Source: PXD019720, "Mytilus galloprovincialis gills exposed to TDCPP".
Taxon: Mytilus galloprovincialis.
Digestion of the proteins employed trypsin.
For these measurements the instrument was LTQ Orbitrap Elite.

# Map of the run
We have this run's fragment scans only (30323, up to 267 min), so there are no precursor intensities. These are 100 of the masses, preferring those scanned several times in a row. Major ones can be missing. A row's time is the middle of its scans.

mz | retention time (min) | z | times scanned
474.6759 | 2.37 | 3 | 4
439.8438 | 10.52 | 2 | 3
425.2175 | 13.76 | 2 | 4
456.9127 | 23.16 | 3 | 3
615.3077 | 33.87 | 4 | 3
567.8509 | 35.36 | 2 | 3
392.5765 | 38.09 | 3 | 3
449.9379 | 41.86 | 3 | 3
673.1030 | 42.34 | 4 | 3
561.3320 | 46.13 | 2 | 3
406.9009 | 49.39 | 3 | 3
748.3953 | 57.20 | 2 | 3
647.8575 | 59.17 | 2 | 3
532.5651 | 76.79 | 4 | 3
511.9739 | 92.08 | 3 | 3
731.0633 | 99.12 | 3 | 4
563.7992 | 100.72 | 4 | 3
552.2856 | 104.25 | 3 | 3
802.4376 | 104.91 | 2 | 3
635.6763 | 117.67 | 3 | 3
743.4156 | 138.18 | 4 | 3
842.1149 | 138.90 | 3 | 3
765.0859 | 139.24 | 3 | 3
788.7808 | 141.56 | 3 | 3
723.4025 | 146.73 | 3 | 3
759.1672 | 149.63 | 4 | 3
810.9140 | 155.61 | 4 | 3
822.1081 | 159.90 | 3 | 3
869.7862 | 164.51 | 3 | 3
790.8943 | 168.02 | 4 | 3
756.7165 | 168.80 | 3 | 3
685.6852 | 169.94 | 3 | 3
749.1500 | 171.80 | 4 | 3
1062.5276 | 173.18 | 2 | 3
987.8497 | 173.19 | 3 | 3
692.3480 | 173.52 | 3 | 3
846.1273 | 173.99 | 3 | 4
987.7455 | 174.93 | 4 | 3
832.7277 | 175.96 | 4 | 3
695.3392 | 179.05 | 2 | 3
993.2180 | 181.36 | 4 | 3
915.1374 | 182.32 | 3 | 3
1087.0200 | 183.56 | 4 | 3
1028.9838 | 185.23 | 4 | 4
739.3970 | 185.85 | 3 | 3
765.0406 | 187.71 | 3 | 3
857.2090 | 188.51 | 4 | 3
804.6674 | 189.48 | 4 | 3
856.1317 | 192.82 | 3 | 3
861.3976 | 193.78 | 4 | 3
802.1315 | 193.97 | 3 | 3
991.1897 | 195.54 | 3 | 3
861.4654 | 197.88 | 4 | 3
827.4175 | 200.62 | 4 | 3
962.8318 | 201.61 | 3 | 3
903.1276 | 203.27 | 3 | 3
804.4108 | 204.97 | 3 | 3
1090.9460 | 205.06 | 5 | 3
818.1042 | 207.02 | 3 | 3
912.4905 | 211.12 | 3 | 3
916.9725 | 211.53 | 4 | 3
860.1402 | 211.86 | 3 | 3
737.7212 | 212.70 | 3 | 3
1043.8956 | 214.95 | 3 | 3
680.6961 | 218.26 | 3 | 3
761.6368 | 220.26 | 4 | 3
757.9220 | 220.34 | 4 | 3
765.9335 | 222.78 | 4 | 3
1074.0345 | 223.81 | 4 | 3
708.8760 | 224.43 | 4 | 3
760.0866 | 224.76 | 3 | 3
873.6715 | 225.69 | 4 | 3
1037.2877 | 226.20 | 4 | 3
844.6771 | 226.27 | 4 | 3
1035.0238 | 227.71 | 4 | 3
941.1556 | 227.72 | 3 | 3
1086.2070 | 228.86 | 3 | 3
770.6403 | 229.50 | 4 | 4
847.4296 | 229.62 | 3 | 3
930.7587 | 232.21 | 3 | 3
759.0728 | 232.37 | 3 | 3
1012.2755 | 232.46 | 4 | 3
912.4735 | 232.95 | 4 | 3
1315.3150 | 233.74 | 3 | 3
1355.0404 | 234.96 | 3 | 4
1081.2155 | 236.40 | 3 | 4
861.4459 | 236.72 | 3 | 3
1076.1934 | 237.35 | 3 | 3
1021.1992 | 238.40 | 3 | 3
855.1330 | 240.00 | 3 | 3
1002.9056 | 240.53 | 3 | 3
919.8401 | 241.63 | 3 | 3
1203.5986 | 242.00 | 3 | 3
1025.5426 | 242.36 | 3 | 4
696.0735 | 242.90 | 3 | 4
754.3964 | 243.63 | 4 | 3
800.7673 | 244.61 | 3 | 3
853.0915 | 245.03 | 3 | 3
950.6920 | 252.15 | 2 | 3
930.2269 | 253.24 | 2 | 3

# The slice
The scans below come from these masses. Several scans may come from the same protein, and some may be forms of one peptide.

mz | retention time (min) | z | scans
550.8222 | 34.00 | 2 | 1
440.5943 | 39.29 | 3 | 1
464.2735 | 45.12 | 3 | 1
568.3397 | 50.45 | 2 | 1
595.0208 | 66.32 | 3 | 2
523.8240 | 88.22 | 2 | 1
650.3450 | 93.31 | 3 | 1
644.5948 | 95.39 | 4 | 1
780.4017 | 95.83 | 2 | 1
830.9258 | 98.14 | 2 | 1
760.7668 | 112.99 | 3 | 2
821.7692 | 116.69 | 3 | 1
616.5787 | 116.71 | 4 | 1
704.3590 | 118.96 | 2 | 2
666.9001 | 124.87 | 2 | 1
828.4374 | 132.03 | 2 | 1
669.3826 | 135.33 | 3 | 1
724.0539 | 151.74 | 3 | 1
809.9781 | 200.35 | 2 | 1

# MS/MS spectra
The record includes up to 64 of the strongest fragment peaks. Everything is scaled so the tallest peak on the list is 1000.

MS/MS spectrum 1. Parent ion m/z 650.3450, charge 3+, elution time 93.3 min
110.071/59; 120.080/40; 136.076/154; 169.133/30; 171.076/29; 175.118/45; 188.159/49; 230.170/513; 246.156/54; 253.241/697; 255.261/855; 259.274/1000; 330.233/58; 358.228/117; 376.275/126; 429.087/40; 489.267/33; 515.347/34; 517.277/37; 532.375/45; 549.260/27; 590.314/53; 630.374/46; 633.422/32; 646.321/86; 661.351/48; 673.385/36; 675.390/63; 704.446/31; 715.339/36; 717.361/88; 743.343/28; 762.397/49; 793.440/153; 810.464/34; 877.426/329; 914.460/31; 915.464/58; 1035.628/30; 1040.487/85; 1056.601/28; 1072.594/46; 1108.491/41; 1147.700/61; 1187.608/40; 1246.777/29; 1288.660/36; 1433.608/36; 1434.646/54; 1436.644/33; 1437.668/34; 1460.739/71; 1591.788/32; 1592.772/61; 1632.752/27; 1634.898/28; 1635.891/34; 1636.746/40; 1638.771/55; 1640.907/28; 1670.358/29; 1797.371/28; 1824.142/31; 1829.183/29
Candidates, best first:
1. [+229.1629]-QMTATDYVYDRK[+229.1629]	almost certain, 99%
Peaks accounted for:
110.071/59 = ?; 120.080/40 = ?; 136.076/154 = Y immonium; 169.133/30 = ?; 171.076/29 = ?; 175.118/45 = ?; 188.159/49 = ?; 230.170/513 = whole tag; 246.156/54 = ?; 253.241/697 = ?; 255.261/855 = ?; 259.274/1000 = ?; 330.233/58 = a1; 358.228/117 = b1; 376.275/126 = y1; 429.087/40 = ?; 489.267/33 = b2; 515.347/34 = y2-NH3; 517.277/37 = ?; 532.375/45 = y2; 549.260/27 = ?; 590.314/53 = b3; 630.374/46 = y3-NH3; 633.422/32 = ?; 646.321/86 = ?; 661.351/48 = b4; 673.385/36 = ?; 675.390/63 = ?; 704.446/31 = ?; 715.339/36 = ?; 717.361/88 = ?; 743.343/28 = ?; 762.397/49 = b5; 793.440/153 = y4-NH3; 810.464/34 = y4; 877.426/329 = b6; 914.460/31 = ?; 915.464/58 = ?; 1035.628/30 = ?; 1040.487/85 = b7; 1056.601/28 = ?; 1072.594/46 = y6; 1108.491/41 = ?; 1147.700/61 = ?; 1187.608/40 = ?; 1246.777/29 = ?; 1288.660/36 = y8; 1433.608/36 = ?; 1434.646/54 = ?; 1436.644/33 = ?; 1437.668/34 = ?; 1460.739/71 = y10; 1591.788/32 = y11; 1592.772/61 = ?; 1632.752/27 = ?; 1634.898/28 = ?; 1635.891/34 = ?; 1636.746/40 = ?; 1638.771/55 = ?; 1640.907/28 = ?; 1670.358/29 = ?; 1797.371/28 = ?; 1824.142/31 = ?; 1829.183/29 = ?

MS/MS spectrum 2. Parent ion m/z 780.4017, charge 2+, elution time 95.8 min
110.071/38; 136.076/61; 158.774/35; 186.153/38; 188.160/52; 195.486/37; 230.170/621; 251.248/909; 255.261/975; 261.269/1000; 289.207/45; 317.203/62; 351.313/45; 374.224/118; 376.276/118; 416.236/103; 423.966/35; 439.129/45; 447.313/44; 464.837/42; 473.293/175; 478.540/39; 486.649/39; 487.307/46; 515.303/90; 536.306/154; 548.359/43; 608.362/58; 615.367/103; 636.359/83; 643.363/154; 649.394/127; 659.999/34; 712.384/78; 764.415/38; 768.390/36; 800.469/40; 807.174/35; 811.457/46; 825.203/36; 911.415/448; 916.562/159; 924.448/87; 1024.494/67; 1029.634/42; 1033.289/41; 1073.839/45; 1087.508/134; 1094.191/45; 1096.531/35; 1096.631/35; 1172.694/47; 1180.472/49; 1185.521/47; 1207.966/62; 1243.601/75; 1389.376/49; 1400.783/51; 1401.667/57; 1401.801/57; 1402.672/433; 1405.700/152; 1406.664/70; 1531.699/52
Candidates, best first:
1. [+229.1629]-SGVYC[+57.0215]DIC[+57.0215]K[+229.1629]	almost certain, 99%
Peaks accounted for:
110.071/38 = ?; 136.076/61 = Y immonium; 158.774/35 = ?; 186.153/38 = ?; 188.160/52 = ?; 195.486/37 = ?; 230.170/621 = whole tag; 251.248/909 = ?; 255.261/975 = ?; 261.269/1000 = ?; 289.207/45 = a1; 317.203/62 = b1; 351.313/45 = ?; 374.224/118 = b2; 376.276/118 = y1; 416.236/103 = ?; 423.966/35 = ?; 439.129/45 = int. YC[+57.0215]D; 447.313/44 = ?; 464.837/42 = ?; 473.293/175 = b3; 478.540/39 = ?; 486.649/39 = ?; 487.307/46 = ?; 515.303/90 = ?; 536.306/154 = y2; 548.359/43 = ?; 608.362/58 = a4; 615.367/103 = ?; 636.359/83 = b4; 643.363/154 = ?; 649.394/127 = y3; 659.999/34 = ?; 712.384/78 = ?; 764.415/38 = y4; 768.390/36 = ?; 800.469/40 = ?; 807.174/35 = ?; 811.457/46 = ?; 825.203/36 = ?; 911.415/448 = b6; 916.562/159 = ?; 924.448/87 = y5; 1024.494/67 = b7; 1029.634/42 = ?; 1033.289/41 = ?; 1073.839/45 = ?; 1087.508/134 = y6; 1094.191/45 = ?; 1096.531/35 = ?; 1096.631/35 = ?; 1172.694/47 = ?; 1180.472/49 = ?; 1185.521/47 = ?; 1207.966/62 = ?; 1243.601/75 = y8; 1389.376/49 = ?; 1400.783/51 = ?; 1401.667/57 = ?; 1401.801/57 = ?; 1402.672/433 = ?; 1405.700/152 = ?; 1406.664/70 = ?; 1531.699/52 = ?

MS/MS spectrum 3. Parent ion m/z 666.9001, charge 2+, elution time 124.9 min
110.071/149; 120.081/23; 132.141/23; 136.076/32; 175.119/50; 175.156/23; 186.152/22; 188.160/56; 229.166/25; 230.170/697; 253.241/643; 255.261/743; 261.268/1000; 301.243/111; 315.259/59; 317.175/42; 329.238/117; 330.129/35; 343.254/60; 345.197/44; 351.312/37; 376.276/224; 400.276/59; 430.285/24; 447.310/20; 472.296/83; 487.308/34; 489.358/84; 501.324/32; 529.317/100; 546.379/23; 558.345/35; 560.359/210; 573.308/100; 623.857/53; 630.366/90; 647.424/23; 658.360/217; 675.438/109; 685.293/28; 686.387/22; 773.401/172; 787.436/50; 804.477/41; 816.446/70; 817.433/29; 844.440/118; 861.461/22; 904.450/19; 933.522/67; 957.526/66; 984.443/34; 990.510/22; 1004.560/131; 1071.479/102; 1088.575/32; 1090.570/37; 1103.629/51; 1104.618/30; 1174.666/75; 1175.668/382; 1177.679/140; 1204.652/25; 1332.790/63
Candidates, best first:
1. [+229.1629]-VAEEWIK[+229.1629]	almost certain, 99%
Peaks accounted for:
110.071/149 = ?; 120.081/23 = ?; 132.141/23 = ?; 136.076/32 = ?; 175.119/50 = ?; 175.156/23 = ?; 186.152/22 = ?; 188.160/56 = ?; 229.166/25 = ?; 230.170/697 = whole tag; 253.241/643 = ?; 255.261/743 = ?; 261.268/1000 = ?; 301.243/111 = a1; 315.259/59 = ?; 317.175/42 = ?; 329.238/117 = b1; 330.129/35 = int. AEE; 343.254/60 = ?; 345.197/44 = ?; 351.312/37 = ?; 376.276/224 = y1; 400.276/59 = b2; 430.285/24 = ?; 447.310/20 = ?; 472.296/83 = ?; 487.308/34 = ?; 489.358/84 = y2; 501.324/32 = a3; 529.317/100 = b3; 546.379/23 = ?; 558.345/35 = ?; 560.359/210 = ?; 573.308/100 = ?; 623.857/53 = ?; 630.366/90 = a4; 647.424/23 = ?; 658.360/217 = b4; 675.438/109 = y3; 685.293/28 = ?; 686.387/22 = ?; 773.401/172 = ?; 787.436/50 = ?; 804.477/41 = y4; 816.446/70 = a5; 817.433/29 = ?; 844.440/118 = b5; 861.461/22 = ?; 904.450/19 = ?; 933.522/67 = y5; 957.526/66 = b6; 984.443/34 = ?; 990.510/22 = ?; 1004.560/131 = y6; 1071.479/102 = ?; 1088.575/32 = ?; 1090.570/37 = ?; 1103.629/51 = ?; 1104.618/30 = ?; 1174.666/75 = ?; 1175.668/382 = ?; 1177.679/140 = ?; 1204.652/25 = ?; 1332.790/63 = precursor

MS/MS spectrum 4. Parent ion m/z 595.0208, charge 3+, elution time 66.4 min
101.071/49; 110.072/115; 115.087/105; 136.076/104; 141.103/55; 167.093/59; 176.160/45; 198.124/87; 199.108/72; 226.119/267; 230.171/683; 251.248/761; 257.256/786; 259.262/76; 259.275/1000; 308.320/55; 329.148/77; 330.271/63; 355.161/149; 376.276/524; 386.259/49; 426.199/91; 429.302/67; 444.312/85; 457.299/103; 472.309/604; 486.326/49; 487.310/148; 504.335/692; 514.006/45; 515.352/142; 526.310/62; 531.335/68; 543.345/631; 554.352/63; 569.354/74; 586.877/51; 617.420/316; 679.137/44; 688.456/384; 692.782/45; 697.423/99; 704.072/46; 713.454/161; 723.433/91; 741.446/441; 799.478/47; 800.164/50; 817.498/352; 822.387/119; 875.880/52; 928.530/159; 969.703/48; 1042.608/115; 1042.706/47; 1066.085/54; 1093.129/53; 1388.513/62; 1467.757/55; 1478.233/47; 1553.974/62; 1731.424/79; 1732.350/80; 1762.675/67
Candidates, best first:
1. NK[+229.1629]APTPQEAIQK[+229.1629]	almost certain, 99%
Peaks accounted for:
101.071/49 = Q immonium; 110.072/115 = ?; 115.087/105 = ?; 136.076/104 = ?; 141.103/55 = ?; 167.093/59 = ?; 176.160/45 = ?; 198.124/87 = int. PQ-CO; 199.108/72 = int. PT; 226.119/267 = int. PQ; 230.171/683 = whole tag; 251.248/761 = ?; 257.256/786 = ?; 259.262/76 = ?; 259.275/1000 = ?; 308.320/55 = ?; 329.148/77 = int. QEA; 330.271/63 = ?; 355.161/149 = int. PQE; 376.276/524 = y1; 386.259/49 = ?; 426.199/91 = int. PQEA; 429.302/67 = int. K[+229.1629]A; 444.312/85 = a2; 457.299/103 = ?; 472.309/604 = b2; 486.326/49 = y2-H2O; 487.310/148 = y2-NH3; 504.335/692 = y2; 514.006/45 = ?; 515.352/142 = a3; 526.310/62 = ?; 531.335/68 = ?; 543.345/631 = b3; 554.352/63 = ?; 569.354/74 = ?; 586.877/51 = ?; 617.420/316 = y3; 679.137/44 = ?; 688.456/384 = y4; 692.782/45 = ?; 697.423/99 = ?; 704.072/46 = ?; 713.454/161 = a5; 723.433/91 = b5-H2O; 741.446/441 = b5; 799.478/47 = ?; 800.164/50 = ?; 817.498/352 = y5; 822.387/119 = ?; 875.880/52 = ?; 928.530/159 = y6-NH3; 969.703/48 = ?; 1042.608/115 = y7; 1042.706/47 = ?; 1066.085/54 = ?; 1093.129/53 = ?; 1388.513/62 = ?; 1467.757/55 = ?; 1478.233/47 = ?; 1553.974/62 = ?; 1731.424/79 = ?; 1732.350/80 = ?; 1762.675/67 = ?

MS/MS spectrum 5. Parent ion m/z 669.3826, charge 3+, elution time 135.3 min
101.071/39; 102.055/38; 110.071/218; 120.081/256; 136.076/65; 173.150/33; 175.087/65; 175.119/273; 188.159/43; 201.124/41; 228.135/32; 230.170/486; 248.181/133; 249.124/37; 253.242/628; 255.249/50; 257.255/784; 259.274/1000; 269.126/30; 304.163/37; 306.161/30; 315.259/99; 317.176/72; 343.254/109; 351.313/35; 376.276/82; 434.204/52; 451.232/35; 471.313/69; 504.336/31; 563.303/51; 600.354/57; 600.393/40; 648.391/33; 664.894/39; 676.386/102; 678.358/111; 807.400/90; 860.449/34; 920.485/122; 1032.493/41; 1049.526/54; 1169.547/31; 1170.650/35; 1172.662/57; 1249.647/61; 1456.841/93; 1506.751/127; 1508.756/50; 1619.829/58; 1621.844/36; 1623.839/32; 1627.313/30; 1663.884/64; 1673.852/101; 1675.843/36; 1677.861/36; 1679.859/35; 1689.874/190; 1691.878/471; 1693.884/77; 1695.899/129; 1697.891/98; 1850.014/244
Candidates, best first:
1. [+229.1629]-IQEK[+229.1629]ELEQVFER	almost certain, 99%
Peaks accounted for:
101.071/39 = Q immonium; 102.055/38 = E immonium; 110.071/218 = ?; 120.081/256 = F immonium; 136.076/65 = ?; 173.150/33 = ?; 175.087/65 = ?; 175.119/273 = y1; 188.159/43 = ?; 201.124/41 = ?; 228.135/32 = ?; 230.170/486 = whole tag; 248.181/133 = ?; 249.124/37 = ?; 253.242/628 = ?; 255.249/50 = ?; 257.255/784 = ?; 259.274/1000 = ?; 269.126/30 = ?; 304.163/37 = y2; 306.161/30 = ?; 315.259/99 = a1; 317.176/72 = ?; 343.254/109 = b1; 351.313/35 = ?; 376.276/82 = ?; 434.204/52 = y3-NH3; 451.232/35 = y3; 471.313/69 = b2; 504.336/31 = ?; 563.303/51 = ?; 600.354/57 = b3; 600.393/40 = int. K[+229.1629]EL; 648.391/33 = ?; 664.894/39 = b7++; 676.386/102 = ?; 678.358/111 = y5; 807.400/90 = y6; 860.449/34 = ?; 920.485/122 = y7; 1032.493/41 = y8-NH3; 1049.526/54 = y8; 1169.547/31 = ?; 1170.650/35 = ?; 1172.662/57 = ?; 1249.647/61 = ?; 1456.841/93 = b8; 1506.751/127 = ?; 1508.756/50 = ?; 1619.829/58 = ?; 1621.844/36 = ?; 1623.839/32 = ?; 1627.313/30 = ?; 1663.884/64 = y11; 1673.852/101 = ?; 1675.843/36 = ?; 1677.861/36 = ?; 1679.859/35 = ?; 1689.874/190 = ?; 1691.878/471 = ?; 1693.884/77 = ?; 1695.899/129 = ?; 1697.891/98 = ?; 1850.014/244 = ?

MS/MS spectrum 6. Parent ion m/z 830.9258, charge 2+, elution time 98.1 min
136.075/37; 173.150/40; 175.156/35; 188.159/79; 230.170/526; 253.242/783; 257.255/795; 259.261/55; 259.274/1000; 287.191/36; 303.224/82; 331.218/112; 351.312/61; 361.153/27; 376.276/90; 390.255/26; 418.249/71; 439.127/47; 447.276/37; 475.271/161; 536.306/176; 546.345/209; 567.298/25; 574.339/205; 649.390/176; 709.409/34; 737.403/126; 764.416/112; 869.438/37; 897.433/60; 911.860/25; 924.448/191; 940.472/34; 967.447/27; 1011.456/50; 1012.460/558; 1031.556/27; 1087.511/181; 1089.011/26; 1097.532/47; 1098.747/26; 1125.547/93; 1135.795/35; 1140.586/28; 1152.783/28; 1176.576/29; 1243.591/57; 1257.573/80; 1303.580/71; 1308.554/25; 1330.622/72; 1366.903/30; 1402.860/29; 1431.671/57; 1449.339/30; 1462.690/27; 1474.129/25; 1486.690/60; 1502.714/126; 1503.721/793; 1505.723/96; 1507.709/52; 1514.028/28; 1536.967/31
Relative to scan 2, this peptide measures about 101.05 Da heavier. The peaks in common include scan 2's y1, y2, y3, y4, y5, y6 and y8. Shifted by that mass: scan 2's b1 to 418.249 (b2 here), b2 to 475.271 (b3 here), b3 to 574.339 (b4 here), b4 to 737.403 (b5 here), b6 to 1012.460 (b7 here).
Candidates, best first:
1. [+229.1629]-TSGVYC[+57.0215]DIC[+57.0215]K[+229.1629]	almost certain, 99%
Peaks accounted for:
136.075/37 = Y immonium; 173.150/40 = ?; 175.156/35 = ?; 188.159/79 = ?; 230.170/526 = whole tag; 253.242/783 = ?; 257.255/795 = ?; 259.261/55 = ?; 259.274/1000 = ?; 287.191/36 = ?; 303.224/82 = a1; 331.218/112 = b1; 351.312/61 = ?; 361.153/27 = ?; 376.276/90 = y1; 390.255/26 = a2; 418.249/71 = b2; 439.127/47 = int. YC[+57.0215]D; 447.276/37 = a3; 475.271/161 = b3; 536.306/176 = y2; 546.345/209 = a4; 567.298/25 = ?; 574.339/205 = b4; 649.390/176 = y3; 709.409/34 = a5; 737.403/126 = b5; 764.416/112 = y4; 869.438/37 = a6; 897.433/60 = b6; 911.860/25 = ?; 924.448/191 = y5; 940.472/34 = ?; 967.447/27 = ?; 1011.456/50 = ?; 1012.460/558 = b7; 1031.556/27 = ?; 1087.511/181 = y6; 1089.011/26 = ?; 1097.532/47 = ?; 1098.747/26 = ?; 1125.547/93 = b8; 1135.795/35 = ?; 1140.586/28 = ?; 1152.783/28 = ?; 1176.576/29 = ?; 1243.591/57 = y8; 1257.573/80 = ?; 1303.580/71 = ?; 1308.554/25 = ?; 1330.622/72 = y9; 1366.903/30 = ?; 1402.860/29 = ?; 1431.671/57 = ?; 1449.339/30 = ?; 1462.690/27 = ?; 1474.129/25 = ?; 1486.690/60 = ?; 1502.714/126 = ?; 1503.721/793 = ?; 1505.723/96 = ?; 1507.709/52 = ?; 1514.028/28 = ?; 1536.967/31 = ?

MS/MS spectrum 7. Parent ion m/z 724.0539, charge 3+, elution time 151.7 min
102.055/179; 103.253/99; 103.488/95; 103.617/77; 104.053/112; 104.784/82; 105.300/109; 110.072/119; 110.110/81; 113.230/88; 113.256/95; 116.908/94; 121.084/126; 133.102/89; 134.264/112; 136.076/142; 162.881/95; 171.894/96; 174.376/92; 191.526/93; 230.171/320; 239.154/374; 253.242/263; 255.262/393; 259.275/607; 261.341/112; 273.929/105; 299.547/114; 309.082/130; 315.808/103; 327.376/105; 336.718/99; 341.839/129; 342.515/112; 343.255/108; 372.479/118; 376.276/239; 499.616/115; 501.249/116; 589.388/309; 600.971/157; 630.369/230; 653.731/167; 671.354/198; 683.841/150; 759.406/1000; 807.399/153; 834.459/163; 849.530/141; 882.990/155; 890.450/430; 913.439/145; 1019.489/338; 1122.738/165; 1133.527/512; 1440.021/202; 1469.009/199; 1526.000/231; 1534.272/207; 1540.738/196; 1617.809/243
Candidates, best first:
1. [+229.1629]-IASEEMENFTTVNVK[+229.1629]	almost certain, 99%
Peaks accounted for:
102.055/179 = E immonium; 103.253/99 = ?; 103.488/95 = ?; 103.617/77 = ?; 104.053/112 = M immonium; 104.784/82 = ?; 105.300/109 = ?; 110.072/119 = ?; 110.110/81 = ?; 113.230/88 = ?; 113.256/95 = ?; 116.908/94 = ?; 121.084/126 = ?; 133.102/89 = ?; 134.264/112 = ?; 136.076/142 = ?; 162.881/95 = ?; 171.894/96 = ?; 174.376/92 = ?; 191.526/93 = ?; 230.171/320 = whole tag; 239.154/374 = ?; 253.242/263 = ?; 255.262/393 = ?; 259.275/607 = ?; 261.341/112 = ?; 273.929/105 = ?; 299.547/114 = ?; 309.082/130 = ?; 315.808/103 = ?; 327.376/105 = ?; 336.718/99 = ?; 341.839/129 = ?; 342.515/112 = ?; 343.255/108 = b1; 372.479/118 = ?; 376.276/239 = y1; 499.616/115 = ?; 501.249/116 = ?; 589.388/309 = y3; 600.971/157 = ?; 630.369/230 = b4; 653.731/167 = ?; 671.354/198 = ?; 683.841/150 = ?; 759.406/1000 = b5; 807.399/153 = ?; 834.459/163 = ?; 849.530/141 = ?; 882.990/155 = ?; 890.450/430 = b6; 913.439/145 = ?; 1019.489/338 = b7; 1122.738/165 = ?; 1133.527/512 = b8; 1440.021/202 = ?; 1469.009/199 = ?; 1526.000/231 = ?; 1534.272/207 = ?; 1540.738/196 = ?; 1617.809/243 = ?

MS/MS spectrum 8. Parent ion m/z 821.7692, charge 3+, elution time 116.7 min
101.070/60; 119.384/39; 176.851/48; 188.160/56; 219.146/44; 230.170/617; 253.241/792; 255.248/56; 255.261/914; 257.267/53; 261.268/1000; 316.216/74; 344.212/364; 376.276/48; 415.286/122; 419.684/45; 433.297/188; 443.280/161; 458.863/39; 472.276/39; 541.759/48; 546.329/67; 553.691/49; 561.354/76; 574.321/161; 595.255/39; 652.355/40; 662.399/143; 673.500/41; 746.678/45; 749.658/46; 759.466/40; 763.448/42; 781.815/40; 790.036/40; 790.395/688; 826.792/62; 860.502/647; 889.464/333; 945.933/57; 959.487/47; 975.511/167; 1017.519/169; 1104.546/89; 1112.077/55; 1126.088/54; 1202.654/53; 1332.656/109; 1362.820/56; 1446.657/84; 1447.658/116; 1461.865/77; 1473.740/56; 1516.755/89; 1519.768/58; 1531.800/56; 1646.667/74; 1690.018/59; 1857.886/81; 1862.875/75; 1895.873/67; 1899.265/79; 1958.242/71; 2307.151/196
Candidates, best first:
1. [+229.1629]-NVMTDVQSLDRDPTTQGK[+229.1629]	almost certain, 99%
Peaks accounted for:
101.070/60 = Q immonium; 119.384/39 = ?; 176.851/48 = ?; 188.160/56 = ?; 219.146/44 = ?; 230.170/617 = whole tag; 253.241/792 = ?; 255.248/56 = ?; 255.261/914 = ?; 257.267/53 = ?; 261.268/1000 = ?; 316.216/74 = a1; 344.212/364 = b1; 376.276/48 = y1; 415.286/122 = a2; 419.684/45 = ?; 433.297/188 = y2; 443.280/161 = b2; 458.863/39 = ?; 472.276/39 = ?; 541.759/48 = ?; 546.329/67 = a3; 553.691/49 = ?; 561.354/76 = y3; 574.321/161 = b3; 595.255/39 = ?; 652.355/40 = ?; 662.399/143 = y4; 673.500/41 = ?; 746.678/45 = ?; 749.658/46 = ?; 759.466/40 = ?; 763.448/42 = y5; 781.815/40 = ?; 790.036/40 = ?; 790.395/688 = b5; 826.792/62 = ?; 860.502/647 = y6; 889.464/333 = b6; 945.933/57 = ?; 959.487/47 = ?; 975.511/167 = ?; 1017.519/169 = b7; 1104.546/89 = b8; 1112.077/55 = ?; 1126.088/54 = ?; 1202.654/53 = ?; 1332.656/109 = b10; 1362.820/56 = ?; 1446.657/84 = ?; 1447.658/116 = ?; 1461.865/77 = ?; 1473.740/56 = ?; 1516.755/89 = ?; 1519.768/58 = ?; 1531.800/56 = ?; 1646.667/74 = ?; 1690.018/59 = ?; 1857.886/81 = ?; 1862.875/75 = ?; 1895.873/67 = ?; 1899.265/79 = ?; 1958.242/71 = ?; 2307.151/196 = ?

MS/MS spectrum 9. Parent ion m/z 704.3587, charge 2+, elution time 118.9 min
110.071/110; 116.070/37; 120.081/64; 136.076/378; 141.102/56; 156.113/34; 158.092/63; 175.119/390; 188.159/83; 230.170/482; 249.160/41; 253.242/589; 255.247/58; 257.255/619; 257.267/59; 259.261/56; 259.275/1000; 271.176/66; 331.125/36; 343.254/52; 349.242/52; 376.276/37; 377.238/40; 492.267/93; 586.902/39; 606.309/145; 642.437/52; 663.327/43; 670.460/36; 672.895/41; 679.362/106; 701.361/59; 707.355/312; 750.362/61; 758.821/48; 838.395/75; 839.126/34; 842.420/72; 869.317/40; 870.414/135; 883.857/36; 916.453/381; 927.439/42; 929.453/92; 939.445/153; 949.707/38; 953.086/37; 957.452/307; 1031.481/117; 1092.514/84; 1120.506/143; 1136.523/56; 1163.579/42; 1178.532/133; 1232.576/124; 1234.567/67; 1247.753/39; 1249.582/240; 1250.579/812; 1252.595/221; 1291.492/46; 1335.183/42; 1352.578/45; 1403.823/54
Candidates, best first:
1. [+229.1629]-FDNTYSYIR	almost certain, 99%
Peaks accounted for:
110.071/110 = ?; 116.070/37 = ?; 120.081/64 = F immonium; 136.076/378 = Y immonium; 141.102/56 = ?; 156.113/34 = ?; 158.092/63 = y1-NH3; 175.119/390 = y1; 188.159/83 = ?; 230.170/482 = whole tag; 249.160/41 = ?; 253.242/589 = ?; 255.247/58 = ?; 257.255/619 = ?; 257.267/59 = ?; 259.261/56 = ?; 259.275/1000 = ?; 271.176/66 = y2-NH3; 331.125/36 = int. DNT; 343.254/52 = ?; 349.242/52 = a1; 376.276/37 = ?; 377.238/40 = b1; 492.267/93 = b2; 586.902/39 = ?; 606.309/145 = b3; 642.437/52 = ?; 663.327/43 = ?; 670.460/36 = ?; 672.895/41 = ?; 679.362/106 = a4; 701.361/59 = y5; 707.355/312 = b4; 750.362/61 = ?; 758.821/48 = ?; 838.395/75 = ?; 839.126/34 = ?; 842.420/72 = a5; 869.317/40 = ?; 870.414/135 = b5; 883.857/36 = ?; 916.453/381 = y7; 927.439/42 = ?; 929.453/92 = a6; 939.445/153 = b6-H2O; 949.707/38 = ?; 953.086/37 = ?; 957.452/307 = b6; 1031.481/117 = y8; 1092.514/84 = a7; 1120.506/143 = b7; 1136.523/56 = ?; 1163.579/42 = ?; 1178.532/133 = ?; 1232.576/124 = ?; 1234.567/67 = ?; 1247.753/39 = ?; 1249.582/240 = ?; 1250.579/812 = ?; 1252.595/221 = ?; 1291.492/46 = ?; 1335.183/42 = ?; 1352.578/45 = ?; 1403.823/54 = ?

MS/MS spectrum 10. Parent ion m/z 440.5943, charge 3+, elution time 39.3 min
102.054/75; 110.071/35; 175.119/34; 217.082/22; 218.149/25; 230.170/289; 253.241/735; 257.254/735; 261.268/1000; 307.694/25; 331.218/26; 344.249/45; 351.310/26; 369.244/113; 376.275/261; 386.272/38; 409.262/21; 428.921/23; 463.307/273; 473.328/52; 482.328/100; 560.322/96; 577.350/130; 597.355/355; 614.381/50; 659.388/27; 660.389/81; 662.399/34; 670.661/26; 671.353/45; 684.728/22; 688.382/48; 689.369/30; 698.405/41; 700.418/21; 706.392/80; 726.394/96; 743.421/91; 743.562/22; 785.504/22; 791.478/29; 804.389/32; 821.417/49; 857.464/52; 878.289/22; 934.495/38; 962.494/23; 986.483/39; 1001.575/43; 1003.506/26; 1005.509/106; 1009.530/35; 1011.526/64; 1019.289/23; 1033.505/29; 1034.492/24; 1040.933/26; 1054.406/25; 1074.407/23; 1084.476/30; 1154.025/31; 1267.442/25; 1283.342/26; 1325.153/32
Candidates, best first:
1. [+229.1629]-RLDENSK[+229.1629]	almost certain, 98%
Peaks accounted for:
102.054/75 = E immonium; 110.071/35 = ?; 175.119/34 = ?; 217.082/22 = ?; 218.149/25 = ?; 230.170/289 = whole tag; 253.241/735 = ?; 257.254/735 = ?; 261.268/1000 = ?; 307.694/25 = b3++; 331.218/26 = ?; 344.249/45 = ?; 351.310/26 = ?; 369.244/113 = ?; 376.275/261 = y1; 386.272/38 = b1; 409.262/21 = ?; 428.921/23 = ?; 463.307/273 = y2; 473.328/52 = ?; 482.328/100 = b2-NH3; 560.322/96 = y3-NH3; 577.350/130 = y3; 597.355/355 = b3-NH3; 614.381/50 = b3; 659.388/27 = ?; 660.389/81 = precursor++; 662.399/34 = ?; 670.661/26 = ?; 671.353/45 = ?; 684.728/22 = ?; 688.382/48 = y4-H2O; 689.369/30 = y4-NH3; 698.405/41 = ?; 700.418/21 = ?; 706.392/80 = y4; 726.394/96 = b4-NH3; 743.421/91 = b4; 743.562/22 = ?; 785.504/22 = ?; 791.478/29 = ?; 804.389/32 = y5-NH3; 821.417/49 = y5; 857.464/52 = b5; 878.289/22 = ?; 934.495/38 = y6; 962.494/23 = ?; 986.483/39 = ?; 1001.575/43 = ?; 1003.506/26 = ?; 1005.509/106 = ?; 1009.530/35 = ?; 1011.526/64 = ?; 1019.289/23 = ?; 1033.505/29 = ?; 1034.492/24 = ?; 1040.933/26 = ?; 1054.406/25 = ?; 1074.407/23 = ?; 1084.476/30 = ?; 1154.025/31 = ?; 1267.442/25 = ?; 1283.342/26 = ?; 1325.153/32 = ?

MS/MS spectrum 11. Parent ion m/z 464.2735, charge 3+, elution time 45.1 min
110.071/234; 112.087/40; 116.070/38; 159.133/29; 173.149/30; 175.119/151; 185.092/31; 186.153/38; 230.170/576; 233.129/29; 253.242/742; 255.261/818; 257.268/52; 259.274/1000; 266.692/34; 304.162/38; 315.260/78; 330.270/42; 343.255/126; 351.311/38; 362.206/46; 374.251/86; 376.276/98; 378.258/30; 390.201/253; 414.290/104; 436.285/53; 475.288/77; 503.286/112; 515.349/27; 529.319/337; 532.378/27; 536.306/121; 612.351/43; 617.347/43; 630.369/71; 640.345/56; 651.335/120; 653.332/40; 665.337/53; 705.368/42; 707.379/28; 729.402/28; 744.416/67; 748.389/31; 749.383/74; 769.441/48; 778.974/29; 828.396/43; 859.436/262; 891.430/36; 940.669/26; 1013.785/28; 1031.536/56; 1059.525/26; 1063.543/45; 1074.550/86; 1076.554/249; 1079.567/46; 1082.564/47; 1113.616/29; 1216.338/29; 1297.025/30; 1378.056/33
Candidates, best first:
1. [+229.1629]-LADTNDK[+229.1629]R	almost certain, 99%
Peaks accounted for:
110.071/234 = ?; 112.087/40 = R-NH3 immonium; 116.070/38 = ?; 159.133/29 = ?; 173.149/30 = ?; 175.119/151 = y1; 185.092/31 = ?; 186.153/38 = ?; 230.170/576 = whole tag; 233.129/29 = ?; 253.242/742 = ?; 255.261/818 = ?; 257.268/52 = ?; 259.274/1000 = ?; 266.692/34 = y2++; 304.162/38 = ?; 315.260/78 = a1; 330.270/42 = ?; 343.255/126 = b1; 351.311/38 = ?; 362.206/46 = ?; 374.251/86 = ?; 376.276/98 = ?; 378.258/30 = ?; 390.201/253 = ?; 414.290/104 = b2; 436.285/53 = ?; 475.288/77 = ?; 503.286/112 = ?; 515.349/27 = y2-NH3; 529.319/337 = b3; 532.378/27 = y2; 536.306/121 = ?; 612.351/43 = b4-H2O; 617.347/43 = ?; 630.369/71 = b4; 640.345/56 = ?; 651.335/120 = ?; 653.332/40 = ?; 665.337/53 = ?; 705.368/42 = ?; 707.379/28 = ?; 729.402/28 = ?; 744.416/67 = b5; 748.389/31 = ?; 749.383/74 = ?; 769.441/48 = ?; 778.974/29 = ?; 828.396/43 = ?; 859.436/262 = b6; 891.430/36 = ?; 940.669/26 = ?; 1013.785/28 = ?; 1031.536/56 = y7-NH3; 1059.525/26 = ?; 1063.543/45 = ?; 1074.550/86 = ?; 1076.554/249 = ?; 1079.567/46 = ?; 1082.564/47 = ?; 1113.616/29 = ?; 1216.338/29 = ?; 1297.025/30 = ?; 1378.056/33 = ?

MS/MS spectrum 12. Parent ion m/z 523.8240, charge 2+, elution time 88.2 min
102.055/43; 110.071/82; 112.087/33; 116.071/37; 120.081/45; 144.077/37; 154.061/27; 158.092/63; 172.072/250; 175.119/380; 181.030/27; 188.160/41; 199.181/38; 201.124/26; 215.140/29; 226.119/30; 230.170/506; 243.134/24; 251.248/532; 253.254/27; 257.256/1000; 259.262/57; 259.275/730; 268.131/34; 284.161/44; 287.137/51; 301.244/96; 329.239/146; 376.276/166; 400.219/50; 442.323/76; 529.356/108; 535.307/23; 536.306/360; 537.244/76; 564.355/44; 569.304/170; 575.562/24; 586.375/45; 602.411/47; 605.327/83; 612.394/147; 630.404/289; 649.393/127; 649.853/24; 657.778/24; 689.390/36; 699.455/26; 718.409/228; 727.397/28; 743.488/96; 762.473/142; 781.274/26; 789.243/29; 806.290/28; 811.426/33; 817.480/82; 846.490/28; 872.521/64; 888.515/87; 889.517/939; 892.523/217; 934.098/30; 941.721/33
Candidates, best first:
1. [+229.1629]-VLSTLER	more likely than not, 70%
2. [+229.1629]-VISTLER	less likely, 30%
Fragments explained for the leading candidate:
102.055/43 = E immonium; 110.071/82 = ?; 112.087/33 = R-NH3 immonium; 116.071/37 = ?; 120.081/45 = ?; 144.077/37 = ?; 154.061/27 = ?; 158.092/63 = y1-NH3; 172.072/250 = ?; 175.119/380 = y1; 181.030/27 = ?; 188.160/41 = ?; 199.181/38 = ?; 201.124/26 = ?; 215.140/29 = ?; 226.119/30 = ?; 230.170/506 = whole tag; 243.134/24 = ?; 251.248/532 = ?; 253.254/27 = ?; 257.256/1000 = ?; 259.262/57 = ?; 259.275/730 = ?; 268.131/34 = ?; 284.161/44 = ?; 287.137/51 = y2-NH3; 301.244/96 = a1; 329.239/146 = b1; 376.276/166 = ?; 400.219/50 = y3-NH3; 442.323/76 = b2; 529.356/108 = b3; 535.307/23 = ?; 536.306/360 = ?; 537.244/76 = ?; 564.355/44 = ?; 569.304/170 = ?; 575.562/24 = ?; 586.375/45 = ?; 602.411/47 = a4; 605.327/83 = y5; 612.394/147 = b4-H2O; 630.404/289 = b4; 649.393/127 = ?; 649.853/24 = ?; 657.778/24 = ?; 689.390/36 = ?; 699.455/26 = ?; 718.409/228 = y6; 727.397/28 = ?; 743.488/96 = b5; 762.473/142 = ?; 781.274/26 = ?; 789.243/29 = ?; 806.290/28 = ?; 811.426/33 = ?; 817.480/82 = ?; 846.490/28 = ?; 872.521/64 = ?; 888.515/87 = ?; 889.517/939 = ?; 892.523/217 = ?; 934.098/30 = ?; 941.721/33 = ?

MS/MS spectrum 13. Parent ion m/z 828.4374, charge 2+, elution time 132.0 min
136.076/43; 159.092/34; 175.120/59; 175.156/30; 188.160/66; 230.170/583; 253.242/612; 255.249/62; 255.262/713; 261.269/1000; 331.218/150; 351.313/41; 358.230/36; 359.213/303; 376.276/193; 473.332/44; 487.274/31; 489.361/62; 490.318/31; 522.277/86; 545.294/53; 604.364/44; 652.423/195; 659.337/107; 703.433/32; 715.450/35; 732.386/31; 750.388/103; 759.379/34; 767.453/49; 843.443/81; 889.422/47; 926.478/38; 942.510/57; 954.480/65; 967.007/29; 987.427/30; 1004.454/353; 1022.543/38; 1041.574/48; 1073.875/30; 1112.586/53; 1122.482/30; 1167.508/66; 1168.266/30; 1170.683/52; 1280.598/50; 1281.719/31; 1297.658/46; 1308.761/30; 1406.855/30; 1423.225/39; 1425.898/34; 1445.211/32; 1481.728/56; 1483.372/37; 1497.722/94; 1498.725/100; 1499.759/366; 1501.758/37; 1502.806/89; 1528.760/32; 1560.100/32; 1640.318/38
Candidates, best first:
1. [+229.1629]-EWNTEDYLK[+229.1629]	almost certain, 99%
Peaks accounted for:
136.076/43 = Y immonium; 159.092/34 = W immonium; 175.120/59 = ?; 175.156/30 = ?; 188.160/66 = ?; 230.170/583 = whole tag; 253.242/612 = ?; 255.249/62 = ?; 255.262/713 = ?; 261.269/1000 = ?; 331.218/150 = a1; 351.313/41 = ?; 358.230/36 = ?; 359.213/303 = b1; 376.276/193 = y1; 473.332/44 = ?; 487.274/31 = ?; 489.361/62 = y2; 490.318/31 = ?; 522.277/86 = ?; 545.294/53 = b2; 604.364/44 = ?; 652.423/195 = y3; 659.337/107 = b3; 703.433/32 = ?; 715.450/35 = ?; 732.386/31 = ?; 750.388/103 = ?; 759.379/34 = ?; 767.453/49 = y4; 843.443/81 = ?; 889.422/47 = b5; 926.478/38 = ?; 942.510/57 = ?; 954.480/65 = ?; 967.007/29 = ?; 987.427/30 = b6-NH3; 1004.454/353 = b6; 1022.543/38 = ?; 1041.574/48 = ?; 1073.875/30 = ?; 1112.586/53 = ?; 1122.482/30 = ?; 1167.508/66 = b7; 1168.266/30 = ?; 1170.683/52 = ?; 1280.598/50 = b8; 1281.719/31 = ?; 1297.658/46 = y8; 1308.761/30 = ?; 1406.855/30 = ?; 1423.225/39 = ?; 1425.898/34 = ?; 1445.211/32 = ?; 1481.728/56 = ?; 1483.372/37 = ?; 1497.722/94 = ?; 1498.725/100 = ?; 1499.759/366 = ?; 1501.758/37 = ?; 1502.806/89 = ?; 1528.760/32 = ?; 1560.100/32 = ?; 1640.318/38 = ?

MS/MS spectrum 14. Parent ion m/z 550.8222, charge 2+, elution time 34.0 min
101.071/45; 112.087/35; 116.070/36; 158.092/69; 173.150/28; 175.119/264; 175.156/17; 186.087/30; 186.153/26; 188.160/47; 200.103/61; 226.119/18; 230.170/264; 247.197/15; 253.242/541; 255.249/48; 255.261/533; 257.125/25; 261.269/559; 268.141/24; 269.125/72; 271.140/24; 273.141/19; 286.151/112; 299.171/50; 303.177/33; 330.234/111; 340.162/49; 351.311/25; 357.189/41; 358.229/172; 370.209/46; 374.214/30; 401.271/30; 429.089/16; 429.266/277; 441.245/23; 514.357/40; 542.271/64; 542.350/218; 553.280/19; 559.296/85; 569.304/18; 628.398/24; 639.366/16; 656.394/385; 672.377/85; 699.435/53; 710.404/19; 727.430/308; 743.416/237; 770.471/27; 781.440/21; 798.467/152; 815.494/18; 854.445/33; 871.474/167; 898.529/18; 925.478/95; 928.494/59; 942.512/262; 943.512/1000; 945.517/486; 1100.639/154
Candidates, best first:
1. [+229.1629]-QAINAAQR	almost certain, 99%
Peaks accounted for:
101.071/45 = Q immonium; 112.087/35 = R-NH3 immonium; 116.070/36 = ?; 158.092/69 = y1-NH3; 173.150/28 = ?; 175.119/264 = y1; 175.156/17 = ?; 186.087/30 = ?; 186.153/26 = ?; 188.160/47 = ?; 200.103/61 = ?; 226.119/18 = ?; 230.170/264 = whole tag; 247.197/15 = ?; 253.242/541 = ?; 255.249/48 = ?; 255.261/533 = ?; 257.125/25 = int. NAA; 261.269/559 = ?; 268.141/24 = ?; 269.125/72 = ?; 271.140/24 = int. AAQ; 273.141/19 = ?; 286.151/112 = y2-NH3; 299.171/50 = int. AIN; 303.177/33 = y2; 330.234/111 = a1; 340.162/49 = ?; 351.311/25 = ?; 357.189/41 = y3-NH3; 358.229/172 = b1; 370.209/46 = int. AINA; 374.214/30 = y3; 401.271/30 = a2; 429.089/16 = ?; 429.266/277 = b2; 441.245/23 = ?; 514.357/40 = a3; 542.271/64 = y5-NH3; 542.350/218 = b3; 553.280/19 = ?; 559.296/85 = y5; 569.304/18 = ?; 628.398/24 = a4; 639.366/16 = b4-NH3; 656.394/385 = b4; 672.377/85 = y6; 699.435/53 = a5; 710.404/19 = b5-NH3; 727.430/308 = b5; 743.416/237 = y7; 770.471/27 = a6; 781.440/21 = b6-NH3; 798.467/152 = b6; 815.494/18 = ?; 854.445/33 = ?; 871.474/167 = ?; 898.529/18 = ?; 925.478/95 = ?; 928.494/59 = ?; 942.512/262 = ?; 943.512/1000 = ?; 945.517/486 = ?; 1100.639/154 = precursor

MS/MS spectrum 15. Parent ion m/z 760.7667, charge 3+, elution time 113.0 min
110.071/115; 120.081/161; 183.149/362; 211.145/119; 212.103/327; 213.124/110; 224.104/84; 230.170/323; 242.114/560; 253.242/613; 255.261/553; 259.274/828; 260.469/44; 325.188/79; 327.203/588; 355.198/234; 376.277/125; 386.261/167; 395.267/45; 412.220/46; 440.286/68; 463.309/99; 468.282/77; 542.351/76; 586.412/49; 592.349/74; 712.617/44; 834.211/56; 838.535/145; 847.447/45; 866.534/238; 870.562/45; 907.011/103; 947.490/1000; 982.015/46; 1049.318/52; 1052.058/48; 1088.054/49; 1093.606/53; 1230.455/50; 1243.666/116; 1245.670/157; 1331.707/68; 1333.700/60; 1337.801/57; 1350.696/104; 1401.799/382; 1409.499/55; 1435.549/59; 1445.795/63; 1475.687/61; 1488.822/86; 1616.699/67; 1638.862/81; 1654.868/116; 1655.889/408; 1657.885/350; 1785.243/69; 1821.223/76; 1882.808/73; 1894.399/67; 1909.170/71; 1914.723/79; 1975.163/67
Candidates, best first:
1. SGPLIPNISPK[+229.1629]PEEESK[+229.1629]	almost certain, 99%
Peaks accounted for:
110.071/115 = ?; 120.081/161 = ?; 183.149/362 = ?; 211.145/119 = ?; 212.103/327 = ?; 213.124/110 = ?; 224.104/84 = b3-H2O; 230.170/323 = whole tag; 242.114/560 = b3; 253.242/613 = ?; 255.261/553 = ?; 259.274/828 = ?; 260.469/44 = ?; 325.188/79 = int. IPN; 327.203/588 = a4; 355.198/234 = b4; 376.277/125 = y1; 386.261/167 = ?; 395.267/45 = ?; 412.220/46 = int. PNIS; 440.286/68 = a5; 463.309/99 = y2; 468.282/77 = b5; 542.351/76 = int. SPK[+229.1629]; 586.412/49 = ?; 592.349/74 = y3; 712.617/44 = ?; 834.211/56 = ?; 838.535/145 = ?; 847.447/45 = ?; 866.534/238 = int. PNISPK[+229.1629]; 870.562/45 = ?; 907.011/103 = y12++; 947.490/1000 = y6; 982.015/46 = ?; 1049.318/52 = ?; 1052.058/48 = ?; 1088.054/49 = ?; 1093.606/53 = ?; 1230.455/50 = ?; 1243.666/116 = ?; 1245.670/157 = ?; 1331.707/68 = ?; 1333.700/60 = ?; 1337.801/57 = ?; 1350.696/104 = ?; 1401.799/382 = y8; 1409.499/55 = ?; 1435.549/59 = ?; 1445.795/63 = ?; 1475.687/61 = ?; 1488.822/86 = y9; 1616.699/67 = ?; 1638.862/81 = ?; 1654.868/116 = ?; 1655.889/408 = ?; 1657.885/350 = ?; 1785.243/69 = ?; 1821.223/76 = ?; 1882.808/73 = ?; 1894.399/67 = ?; 1909.170/71 = ?; 1914.723/79 = ?; 1975.163/67 = ?

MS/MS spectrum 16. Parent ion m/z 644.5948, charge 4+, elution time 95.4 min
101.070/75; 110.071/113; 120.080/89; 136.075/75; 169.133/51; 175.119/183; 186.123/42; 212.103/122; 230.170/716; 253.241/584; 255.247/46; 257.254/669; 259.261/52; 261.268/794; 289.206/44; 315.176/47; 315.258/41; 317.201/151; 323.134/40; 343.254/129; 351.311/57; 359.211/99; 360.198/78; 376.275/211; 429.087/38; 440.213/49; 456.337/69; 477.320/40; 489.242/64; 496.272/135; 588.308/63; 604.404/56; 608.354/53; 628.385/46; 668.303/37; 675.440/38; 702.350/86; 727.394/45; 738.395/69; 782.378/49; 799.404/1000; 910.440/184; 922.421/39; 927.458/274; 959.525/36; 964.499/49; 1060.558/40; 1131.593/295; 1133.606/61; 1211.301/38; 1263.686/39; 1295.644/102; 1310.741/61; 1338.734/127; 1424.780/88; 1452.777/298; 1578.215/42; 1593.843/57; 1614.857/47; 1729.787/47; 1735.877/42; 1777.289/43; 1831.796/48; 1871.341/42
Candidates, best first:
1. [+229.1629]-EHIESRPLFNPVQPNVEQGR	almost certain, 99%
Peaks accounted for:
101.070/75 = Q immonium; 110.071/113 = H immonium; 120.080/89 = F immonium; 136.075/75 = ?; 169.133/51 = ?; 175.119/183 = y1; 186.123/42 = ?; 212.103/122 = ?; 230.170/716 = whole tag; 253.241/584 = ?; 255.247/46 = ?; 257.254/669 = ?; 259.261/52 = ?; 261.268/794 = ?; 289.206/44 = ?; 315.176/47 = ?; 315.258/41 = ?; 317.201/151 = ?; 323.134/40 = ?; 343.254/129 = ?; 351.311/57 = ?; 359.211/99 = b1; 360.198/78 = y3; 376.275/211 = ?; 429.087/38 = ?; 440.213/49 = int. PNVE; 456.337/69 = ?; 477.320/40 = ?; 489.242/64 = y4; 496.272/135 = b2; 588.308/63 = y5; 604.404/56 = ?; 608.354/53 = ?; 628.385/46 = ?; 668.303/37 = ?; 675.440/38 = ?; 702.350/86 = y6; 727.394/45 = ?; 738.395/69 = b4; 782.378/49 = y7-NH3; 799.404/1000 = y7; 910.440/184 = y8-NH3; 922.421/39 = ?; 927.458/274 = y8; 959.525/36 = ?; 964.499/49 = b6-NH3; 1060.558/40 = ?; 1131.593/295 = ?; 1133.606/61 = ?; 1211.301/38 = ?; 1263.686/39 = ?; 1295.644/102 = ?; 1310.741/61 = a9; 1338.734/127 = b9; 1424.780/88 = a10; 1452.777/298 = b10; 1578.215/42 = ?; 1593.843/57 = ?; 1614.857/47 = ?; 1729.787/47 = ?; 1735.877/42 = ?; 1777.289/43 = ?; 1831.796/48 = ?; 1871.341/42 = ?

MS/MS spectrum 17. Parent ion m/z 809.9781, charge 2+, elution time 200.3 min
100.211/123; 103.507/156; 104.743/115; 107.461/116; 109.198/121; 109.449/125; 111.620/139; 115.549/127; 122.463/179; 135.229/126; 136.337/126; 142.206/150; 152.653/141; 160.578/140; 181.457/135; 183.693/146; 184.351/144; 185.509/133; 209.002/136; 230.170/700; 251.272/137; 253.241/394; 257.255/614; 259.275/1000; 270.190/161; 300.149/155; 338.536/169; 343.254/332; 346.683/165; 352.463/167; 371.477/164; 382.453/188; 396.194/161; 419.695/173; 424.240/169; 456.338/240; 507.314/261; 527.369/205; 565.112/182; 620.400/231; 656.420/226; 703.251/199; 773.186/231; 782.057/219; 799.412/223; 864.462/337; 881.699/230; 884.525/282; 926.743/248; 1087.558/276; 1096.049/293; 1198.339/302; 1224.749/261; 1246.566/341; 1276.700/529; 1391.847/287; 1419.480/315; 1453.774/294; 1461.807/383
Candidates, best first:
1. [+229.1629]-LLAEVEDIMK[+229.1629]	almost certain, 99%
Peaks accounted for:
100.211/123 = ?; 103.507/156 = ?; 104.743/115 = ?; 107.461/116 = ?; 109.198/121 = ?; 109.449/125 = ?; 111.620/139 = ?; 115.549/127 = ?; 122.463/179 = ?; 135.229/126 = ?; 136.337/126 = ?; 142.206/150 = ?; 152.653/141 = ?; 160.578/140 = ?; 181.457/135 = ?; 183.693/146 = ?; 184.351/144 = ?; 185.509/133 = ?; 209.002/136 = ?; 230.170/700 = whole tag; 251.272/137 = ?; 253.241/394 = ?; 257.255/614 = ?; 259.275/1000 = ?; 270.190/161 = ?; 300.149/155 = ?; 338.536/169 = ?; 343.254/332 = b1; 346.683/165 = ?; 352.463/167 = ?; 371.477/164 = ?; 382.453/188 = ?; 396.194/161 = ?; 419.695/173 = ?; 424.240/169 = ?; 456.338/240 = b2; 507.314/261 = y2; 527.369/205 = b3; 565.112/182 = ?; 620.400/231 = y3; 656.420/226 = b4; 703.251/199 = ?; 773.186/231 = ?; 782.057/219 = ?; 799.412/223 = ?; 864.462/337 = y5; 881.699/230 = ?; 884.525/282 = b6; 926.743/248 = ?; 1087.558/276 = ?; 1096.049/293 = ?; 1198.339/302 = ?; 1224.749/261 = ?; 1246.566/341 = ?; 1276.700/529 = y9; 1391.847/287 = ?; 1419.480/315 = ?; 1453.774/294 = ?; 1461.807/383 = ?

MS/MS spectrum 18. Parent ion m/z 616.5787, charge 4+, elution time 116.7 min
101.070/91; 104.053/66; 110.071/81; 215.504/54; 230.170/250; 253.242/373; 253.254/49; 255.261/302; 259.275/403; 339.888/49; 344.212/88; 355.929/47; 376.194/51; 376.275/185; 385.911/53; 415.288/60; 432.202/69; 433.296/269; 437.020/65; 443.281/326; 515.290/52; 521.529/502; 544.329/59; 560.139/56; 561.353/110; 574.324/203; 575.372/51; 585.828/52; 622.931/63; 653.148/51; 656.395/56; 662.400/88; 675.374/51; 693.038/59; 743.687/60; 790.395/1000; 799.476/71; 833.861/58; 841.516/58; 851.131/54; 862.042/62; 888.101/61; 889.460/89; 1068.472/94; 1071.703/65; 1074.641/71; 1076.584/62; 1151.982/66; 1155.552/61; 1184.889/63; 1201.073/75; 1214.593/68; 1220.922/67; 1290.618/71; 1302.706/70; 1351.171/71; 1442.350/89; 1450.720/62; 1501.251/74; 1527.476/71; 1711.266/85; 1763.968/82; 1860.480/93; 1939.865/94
The same neutral mass as scan 8, at another charge and at about the same time. Recurring here: scan 8's b2, b3, b5, b6, y1, y2, y3 and y4.
Candidates, best first:
1. [+229.1629]-NVMTDVQSLDRDPTTQGK[+229.1629]	almost certain, 99%
Peaks accounted for:
101.070/91 = Q immonium; 104.053/66 = M immonium; 110.071/81 = ?; 215.504/54 = ?; 230.170/250 = whole tag; 253.242/373 = ?; 253.254/49 = ?; 255.261/302 = ?; 259.275/403 = ?; 339.888/49 = ?; 344.212/88 = b1; 355.929/47 = ?; 376.194/51 = ?; 376.275/185 = y1; 385.911/53 = ?; 415.288/60 = a2; 432.202/69 = ?; 433.296/269 = y2; 437.020/65 = ?; 443.281/326 = b2; 515.290/52 = ?; 521.529/502 = ?; 544.329/59 = y3-NH3; 560.139/56 = ?; 561.353/110 = y3; 574.324/203 = b3; 575.372/51 = ?; 585.828/52 = ?; 622.931/63 = ?; 653.148/51 = ?; 656.395/56 = ?; 662.400/88 = y4; 675.374/51 = b4; 693.038/59 = ?; 743.687/60 = ?; 790.395/1000 = b5; 799.476/71 = ?; 833.861/58 = ?; 841.516/58 = ?; 851.131/54 = ?; 862.042/62 = ?; 888.101/61 = ?; 889.460/89 = b6; 1068.472/94 = ?; 1071.703/65 = ?; 1074.641/71 = ?; 1076.584/62 = ?; 1151.982/66 = ?; 1155.552/61 = ?; 1184.889/63 = ?; 1201.073/75 = ?; 1214.593/68 = ?; 1220.922/67 = ?; 1290.618/71 = ?; 1302.706/70 = ?; 1351.171/71 = ?; 1442.350/89 = ?; 1450.720/62 = ?; 1501.251/74 = ?; 1527.476/71 = ?; 1711.266/85 = ?; 1763.968/82 = ?; 1860.480/93 = ?; 1939.865/94 = ?

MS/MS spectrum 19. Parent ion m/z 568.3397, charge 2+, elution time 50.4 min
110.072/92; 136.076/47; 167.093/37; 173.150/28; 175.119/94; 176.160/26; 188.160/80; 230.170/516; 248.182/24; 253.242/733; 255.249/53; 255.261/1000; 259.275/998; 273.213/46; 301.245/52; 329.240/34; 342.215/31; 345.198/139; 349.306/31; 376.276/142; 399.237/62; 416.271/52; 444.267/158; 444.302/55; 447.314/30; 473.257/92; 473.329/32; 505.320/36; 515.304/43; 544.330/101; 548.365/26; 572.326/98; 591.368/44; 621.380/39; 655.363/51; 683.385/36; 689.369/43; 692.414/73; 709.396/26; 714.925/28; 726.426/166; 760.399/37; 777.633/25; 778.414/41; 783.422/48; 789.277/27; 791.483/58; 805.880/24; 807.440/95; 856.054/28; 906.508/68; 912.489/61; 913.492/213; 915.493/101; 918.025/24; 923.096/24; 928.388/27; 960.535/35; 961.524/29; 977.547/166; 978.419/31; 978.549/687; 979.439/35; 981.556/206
Candidates, best first:
1. [+229.1629]-DVTGSAK[+229.1629]	about even, 55%
Peaks accounted for:
110.072/92 = ?; 136.076/47 = ?; 167.093/37 = ?; 173.150/28 = ?; 175.119/94 = ?; 176.160/26 = ?; 188.160/80 = ?; 230.170/516 = whole tag; 248.182/24 = ?; 253.242/733 = ?; 255.249/53 = ?; 255.261/1000 = ?; 259.275/998 = ?; 273.213/46 = ?; 301.245/52 = ?; 329.240/34 = ?; 342.215/31 = ?; 345.198/139 = b1; 349.306/31 = ?; 376.276/142 = y1; 399.237/62 = ?; 416.271/52 = a2; 444.267/158 = b2; 444.302/55 = ?; 447.314/30 = y2; 473.257/92 = ?; 473.329/32 = ?; 505.320/36 = ?; 515.304/43 = ?; 544.330/101 = ?; 548.365/26 = ?; 572.326/98 = ?; 591.368/44 = y4; 621.380/39 = ?; 655.363/51 = ?; 683.385/36 = ?; 689.369/43 = b5; 692.414/73 = y5; 709.396/26 = ?; 714.925/28 = ?; 726.426/166 = ?; 760.399/37 = b6; 777.633/25 = ?; 778.414/41 = ?; 783.422/48 = ?; 789.277/27 = ?; 791.483/58 = y6; 805.880/24 = ?; 807.440/95 = ?; 856.054/28 = ?; 906.508/68 = ?; 912.489/61 = ?; 913.492/213 = ?; 915.493/101 = ?; 918.025/24 = ?; 923.096/24 = ?; 928.388/27 = ?; 960.535/35 = ?; 961.524/29 = ?; 977.547/166 = ?; 978.419/31 = ?; 978.549/687 = ?; 979.439/35 = ?; 981.556/206 = ?

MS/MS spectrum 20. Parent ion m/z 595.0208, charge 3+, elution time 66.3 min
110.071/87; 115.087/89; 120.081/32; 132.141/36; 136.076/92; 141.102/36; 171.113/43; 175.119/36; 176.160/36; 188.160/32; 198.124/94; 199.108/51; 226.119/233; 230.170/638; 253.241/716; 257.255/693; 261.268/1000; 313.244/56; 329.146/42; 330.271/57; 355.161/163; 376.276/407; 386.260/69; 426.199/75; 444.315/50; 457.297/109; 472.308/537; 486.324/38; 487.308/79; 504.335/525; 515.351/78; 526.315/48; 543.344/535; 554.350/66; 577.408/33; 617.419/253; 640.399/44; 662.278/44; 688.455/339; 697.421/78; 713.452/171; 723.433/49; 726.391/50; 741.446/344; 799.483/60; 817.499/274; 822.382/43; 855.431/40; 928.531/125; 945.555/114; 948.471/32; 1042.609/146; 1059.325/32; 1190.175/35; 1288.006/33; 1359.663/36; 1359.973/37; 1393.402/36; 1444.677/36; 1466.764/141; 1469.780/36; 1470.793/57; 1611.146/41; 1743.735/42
The same precursor as scan 4 and at about the same time. Shared peaks include that scan's b3, b5, y1, y2, y3, y4, y5 and y7.
Candidates, best first:
1. NK[+229.1629]APTPQEAIQK[+229.1629]	almost certain, 99%
Peaks accounted for:
110.071/87 = ?; 115.087/89 = ?; 120.081/32 = ?; 132.141/36 = ?; 136.076/92 = ?; 141.102/36 = ?; 171.113/43 = int. PT-CO; 175.119/36 = ?; 176.160/36 = ?; 188.160/32 = ?; 198.124/94 = int. PQ-CO; 199.108/51 = int. PT; 226.119/233 = int. PQ; 230.170/638 = whole tag; 253.241/716 = ?; 257.255/693 = ?; 261.268/1000 = ?; 313.244/56 = ?; 329.146/42 = int. QEA; 330.271/57 = ?; 355.161/163 = int. PQE; 376.276/407 = y1; 386.260/69 = ?; 426.199/75 = int. PQEA; 444.315/50 = a2; 457.297/109 = ?; 472.308/537 = b2; 486.324/38 = y2-H2O; 487.308/79 = y2-NH3; 504.335/525 = y2; 515.351/78 = a3; 526.315/48 = b3-NH3; 543.344/535 = b3; 554.350/66 = ?; 577.408/33 = ?; 617.419/253 = y3; 640.399/44 = b4; 662.278/44 = ?; 688.455/339 = y4; 697.421/78 = ?; 713.452/171 = a5; 723.433/49 = b5-H2O; 726.391/50 = ?; 741.446/344 = b5; 799.483/60 = y5-H2O; 817.499/274 = y5; 822.382/43 = ?; 855.431/40 = ?; 928.531/125 = y6-NH3; 945.555/114 = y6; 948.471/32 = ?; 1042.609/146 = y7; 1059.325/32 = ?; 1190.175/35 = ?; 1288.006/33 = ?; 1359.663/36 = ?; 1359.973/37 = ?; 1393.402/36 = ?; 1444.677/36 = ?; 1466.764/141 = ?; 1469.780/36 = ?; 1470.793/57 = ?; 1611.146/41 = ?; 1743.735/42 = ?

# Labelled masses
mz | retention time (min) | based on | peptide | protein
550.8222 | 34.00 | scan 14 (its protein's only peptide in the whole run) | [+229.1629]-QAINAAQR | Putative transcription factor (A0A8B6G567) (rests on one peptide)
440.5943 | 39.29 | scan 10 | [+229.1629]-RLDENSK[+229.1629] | NADH dehydrogenase (Ubiquinone) 1 alpha subcomplex subunit 10 (A0A8B6EMD6)
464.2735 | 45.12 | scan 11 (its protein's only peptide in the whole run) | [+229.1629]-LADTNDK[+229.1629]R | Protein phosphatase 1 regulatory subunit 12B (A0A8B6GLS2) (rests on one peptide)
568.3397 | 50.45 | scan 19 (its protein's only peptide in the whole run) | [+229.1629]-DVTGSAK[+229.1629] (uncertain) | Caspase-8 (A0A8B6BLH4), if the peptide is right (rests on one peptide)
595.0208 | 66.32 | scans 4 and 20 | NK[+229.1629]APTPQEAIQK[+229.1629] | Charged multivesicular body protein 4 (A0A8B6C563)
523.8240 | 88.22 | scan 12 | [+229.1629]-VLSTLER (I or L uncertain) | Saposin (A0A8B6D0W8)
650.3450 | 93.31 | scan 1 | [+229.1629]-QMTATDYVYDRK[+229.1629] | NADH dehydrogenase (Ubiquinone) 1 alpha subcomplex subunit 10 (A0A8B6EMD6)
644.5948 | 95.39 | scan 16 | [+229.1629]-EHIESRPLFNPVQPNVEQGR | C2 domain-containing protein (A0A8B6FZ76)
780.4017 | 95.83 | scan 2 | [+229.1629]-SGVYC[+57.0215]DIC[+57.0215]K[+229.1629] | Saposin (A0A8B6D0W8)
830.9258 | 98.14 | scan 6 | [+229.1629]-TSGVYC[+57.0215]DIC[+57.0215]K[+229.1629] | Saposin (A0A8B6D0W8)
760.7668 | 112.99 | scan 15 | SGPLIPNISPK[+229.1629]PEEESK[+229.1629] | MICOS complex subunit MIC60 (A0A8B6F587)
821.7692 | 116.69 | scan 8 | [+229.1629]-NVMTDVQSLDRDPTTQGK[+229.1629] | Saposin (A0A8B6D0W8)
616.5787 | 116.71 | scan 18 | [+229.1629]-NVMTDVQSLDRDPTTQGK[+229.1629] | Saposin (A0A8B6D0W8)
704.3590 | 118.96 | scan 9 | [+229.1629]-FDNTYSYIR | SEC14-like protein 2 (A0A8B6CWH3)
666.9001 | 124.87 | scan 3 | [+229.1629]-VAEEWIK[+229.1629] | MICOS complex subunit MIC60 (A0A8B6F587)
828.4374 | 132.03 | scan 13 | [+229.1629]-EWNTEDYLK[+229.1629] | Dolichyl-diphosphooligosaccharide--protein glycosyltransferase subunit 1 (A0A8B6DCU4)
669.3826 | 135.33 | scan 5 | [+229.1629]-IQEK[+229.1629]ELEQVFER | MICOS complex subunit MIC60 (A0A8B6F587)
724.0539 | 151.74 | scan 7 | [+229.1629]-IASEEMENFTTVNVK[+229.1629] | SEC14-like protein 2 (A0A8B6CWH3)
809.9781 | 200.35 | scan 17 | [+229.1629]-LLAEVEDIMK[+229.1629] | 26S proteasome non-ATPase regulatory subunit 6 (A0A8B6GPF1)

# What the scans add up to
- Scans 1 and 10: 2 peptides of NADH dehydrogenase (Ubiquinone) 1 alpha subcomplex subunit 10 (MGAL_10B001464, A0A8B6EMD6). These scans cover residues 75-81 and 335-346 of its 408 residues.
- Scans 2, 6, 8, 12 and 18: 4 peptides of Saposin (MGAL_10B011361, A0A8B6D0W8). These scans cover residues 277-294, 385-394 and 576-582 of its 808 residues.
- Scans 3, 5 and 15: 3 peptides of MICOS complex subunit MIC60 (MGAL_10B032260, A0A8B6F587). These scans cover residues 113-129, 466-477 and 681-687 of its 715 residues.
- Scans 7 and 9: 2 peptides of SEC14-like protein 2 (MGAL_10B039695, A0A8B6CWH3). These scans cover residues 327-341 and 420-428 of its 488 residues.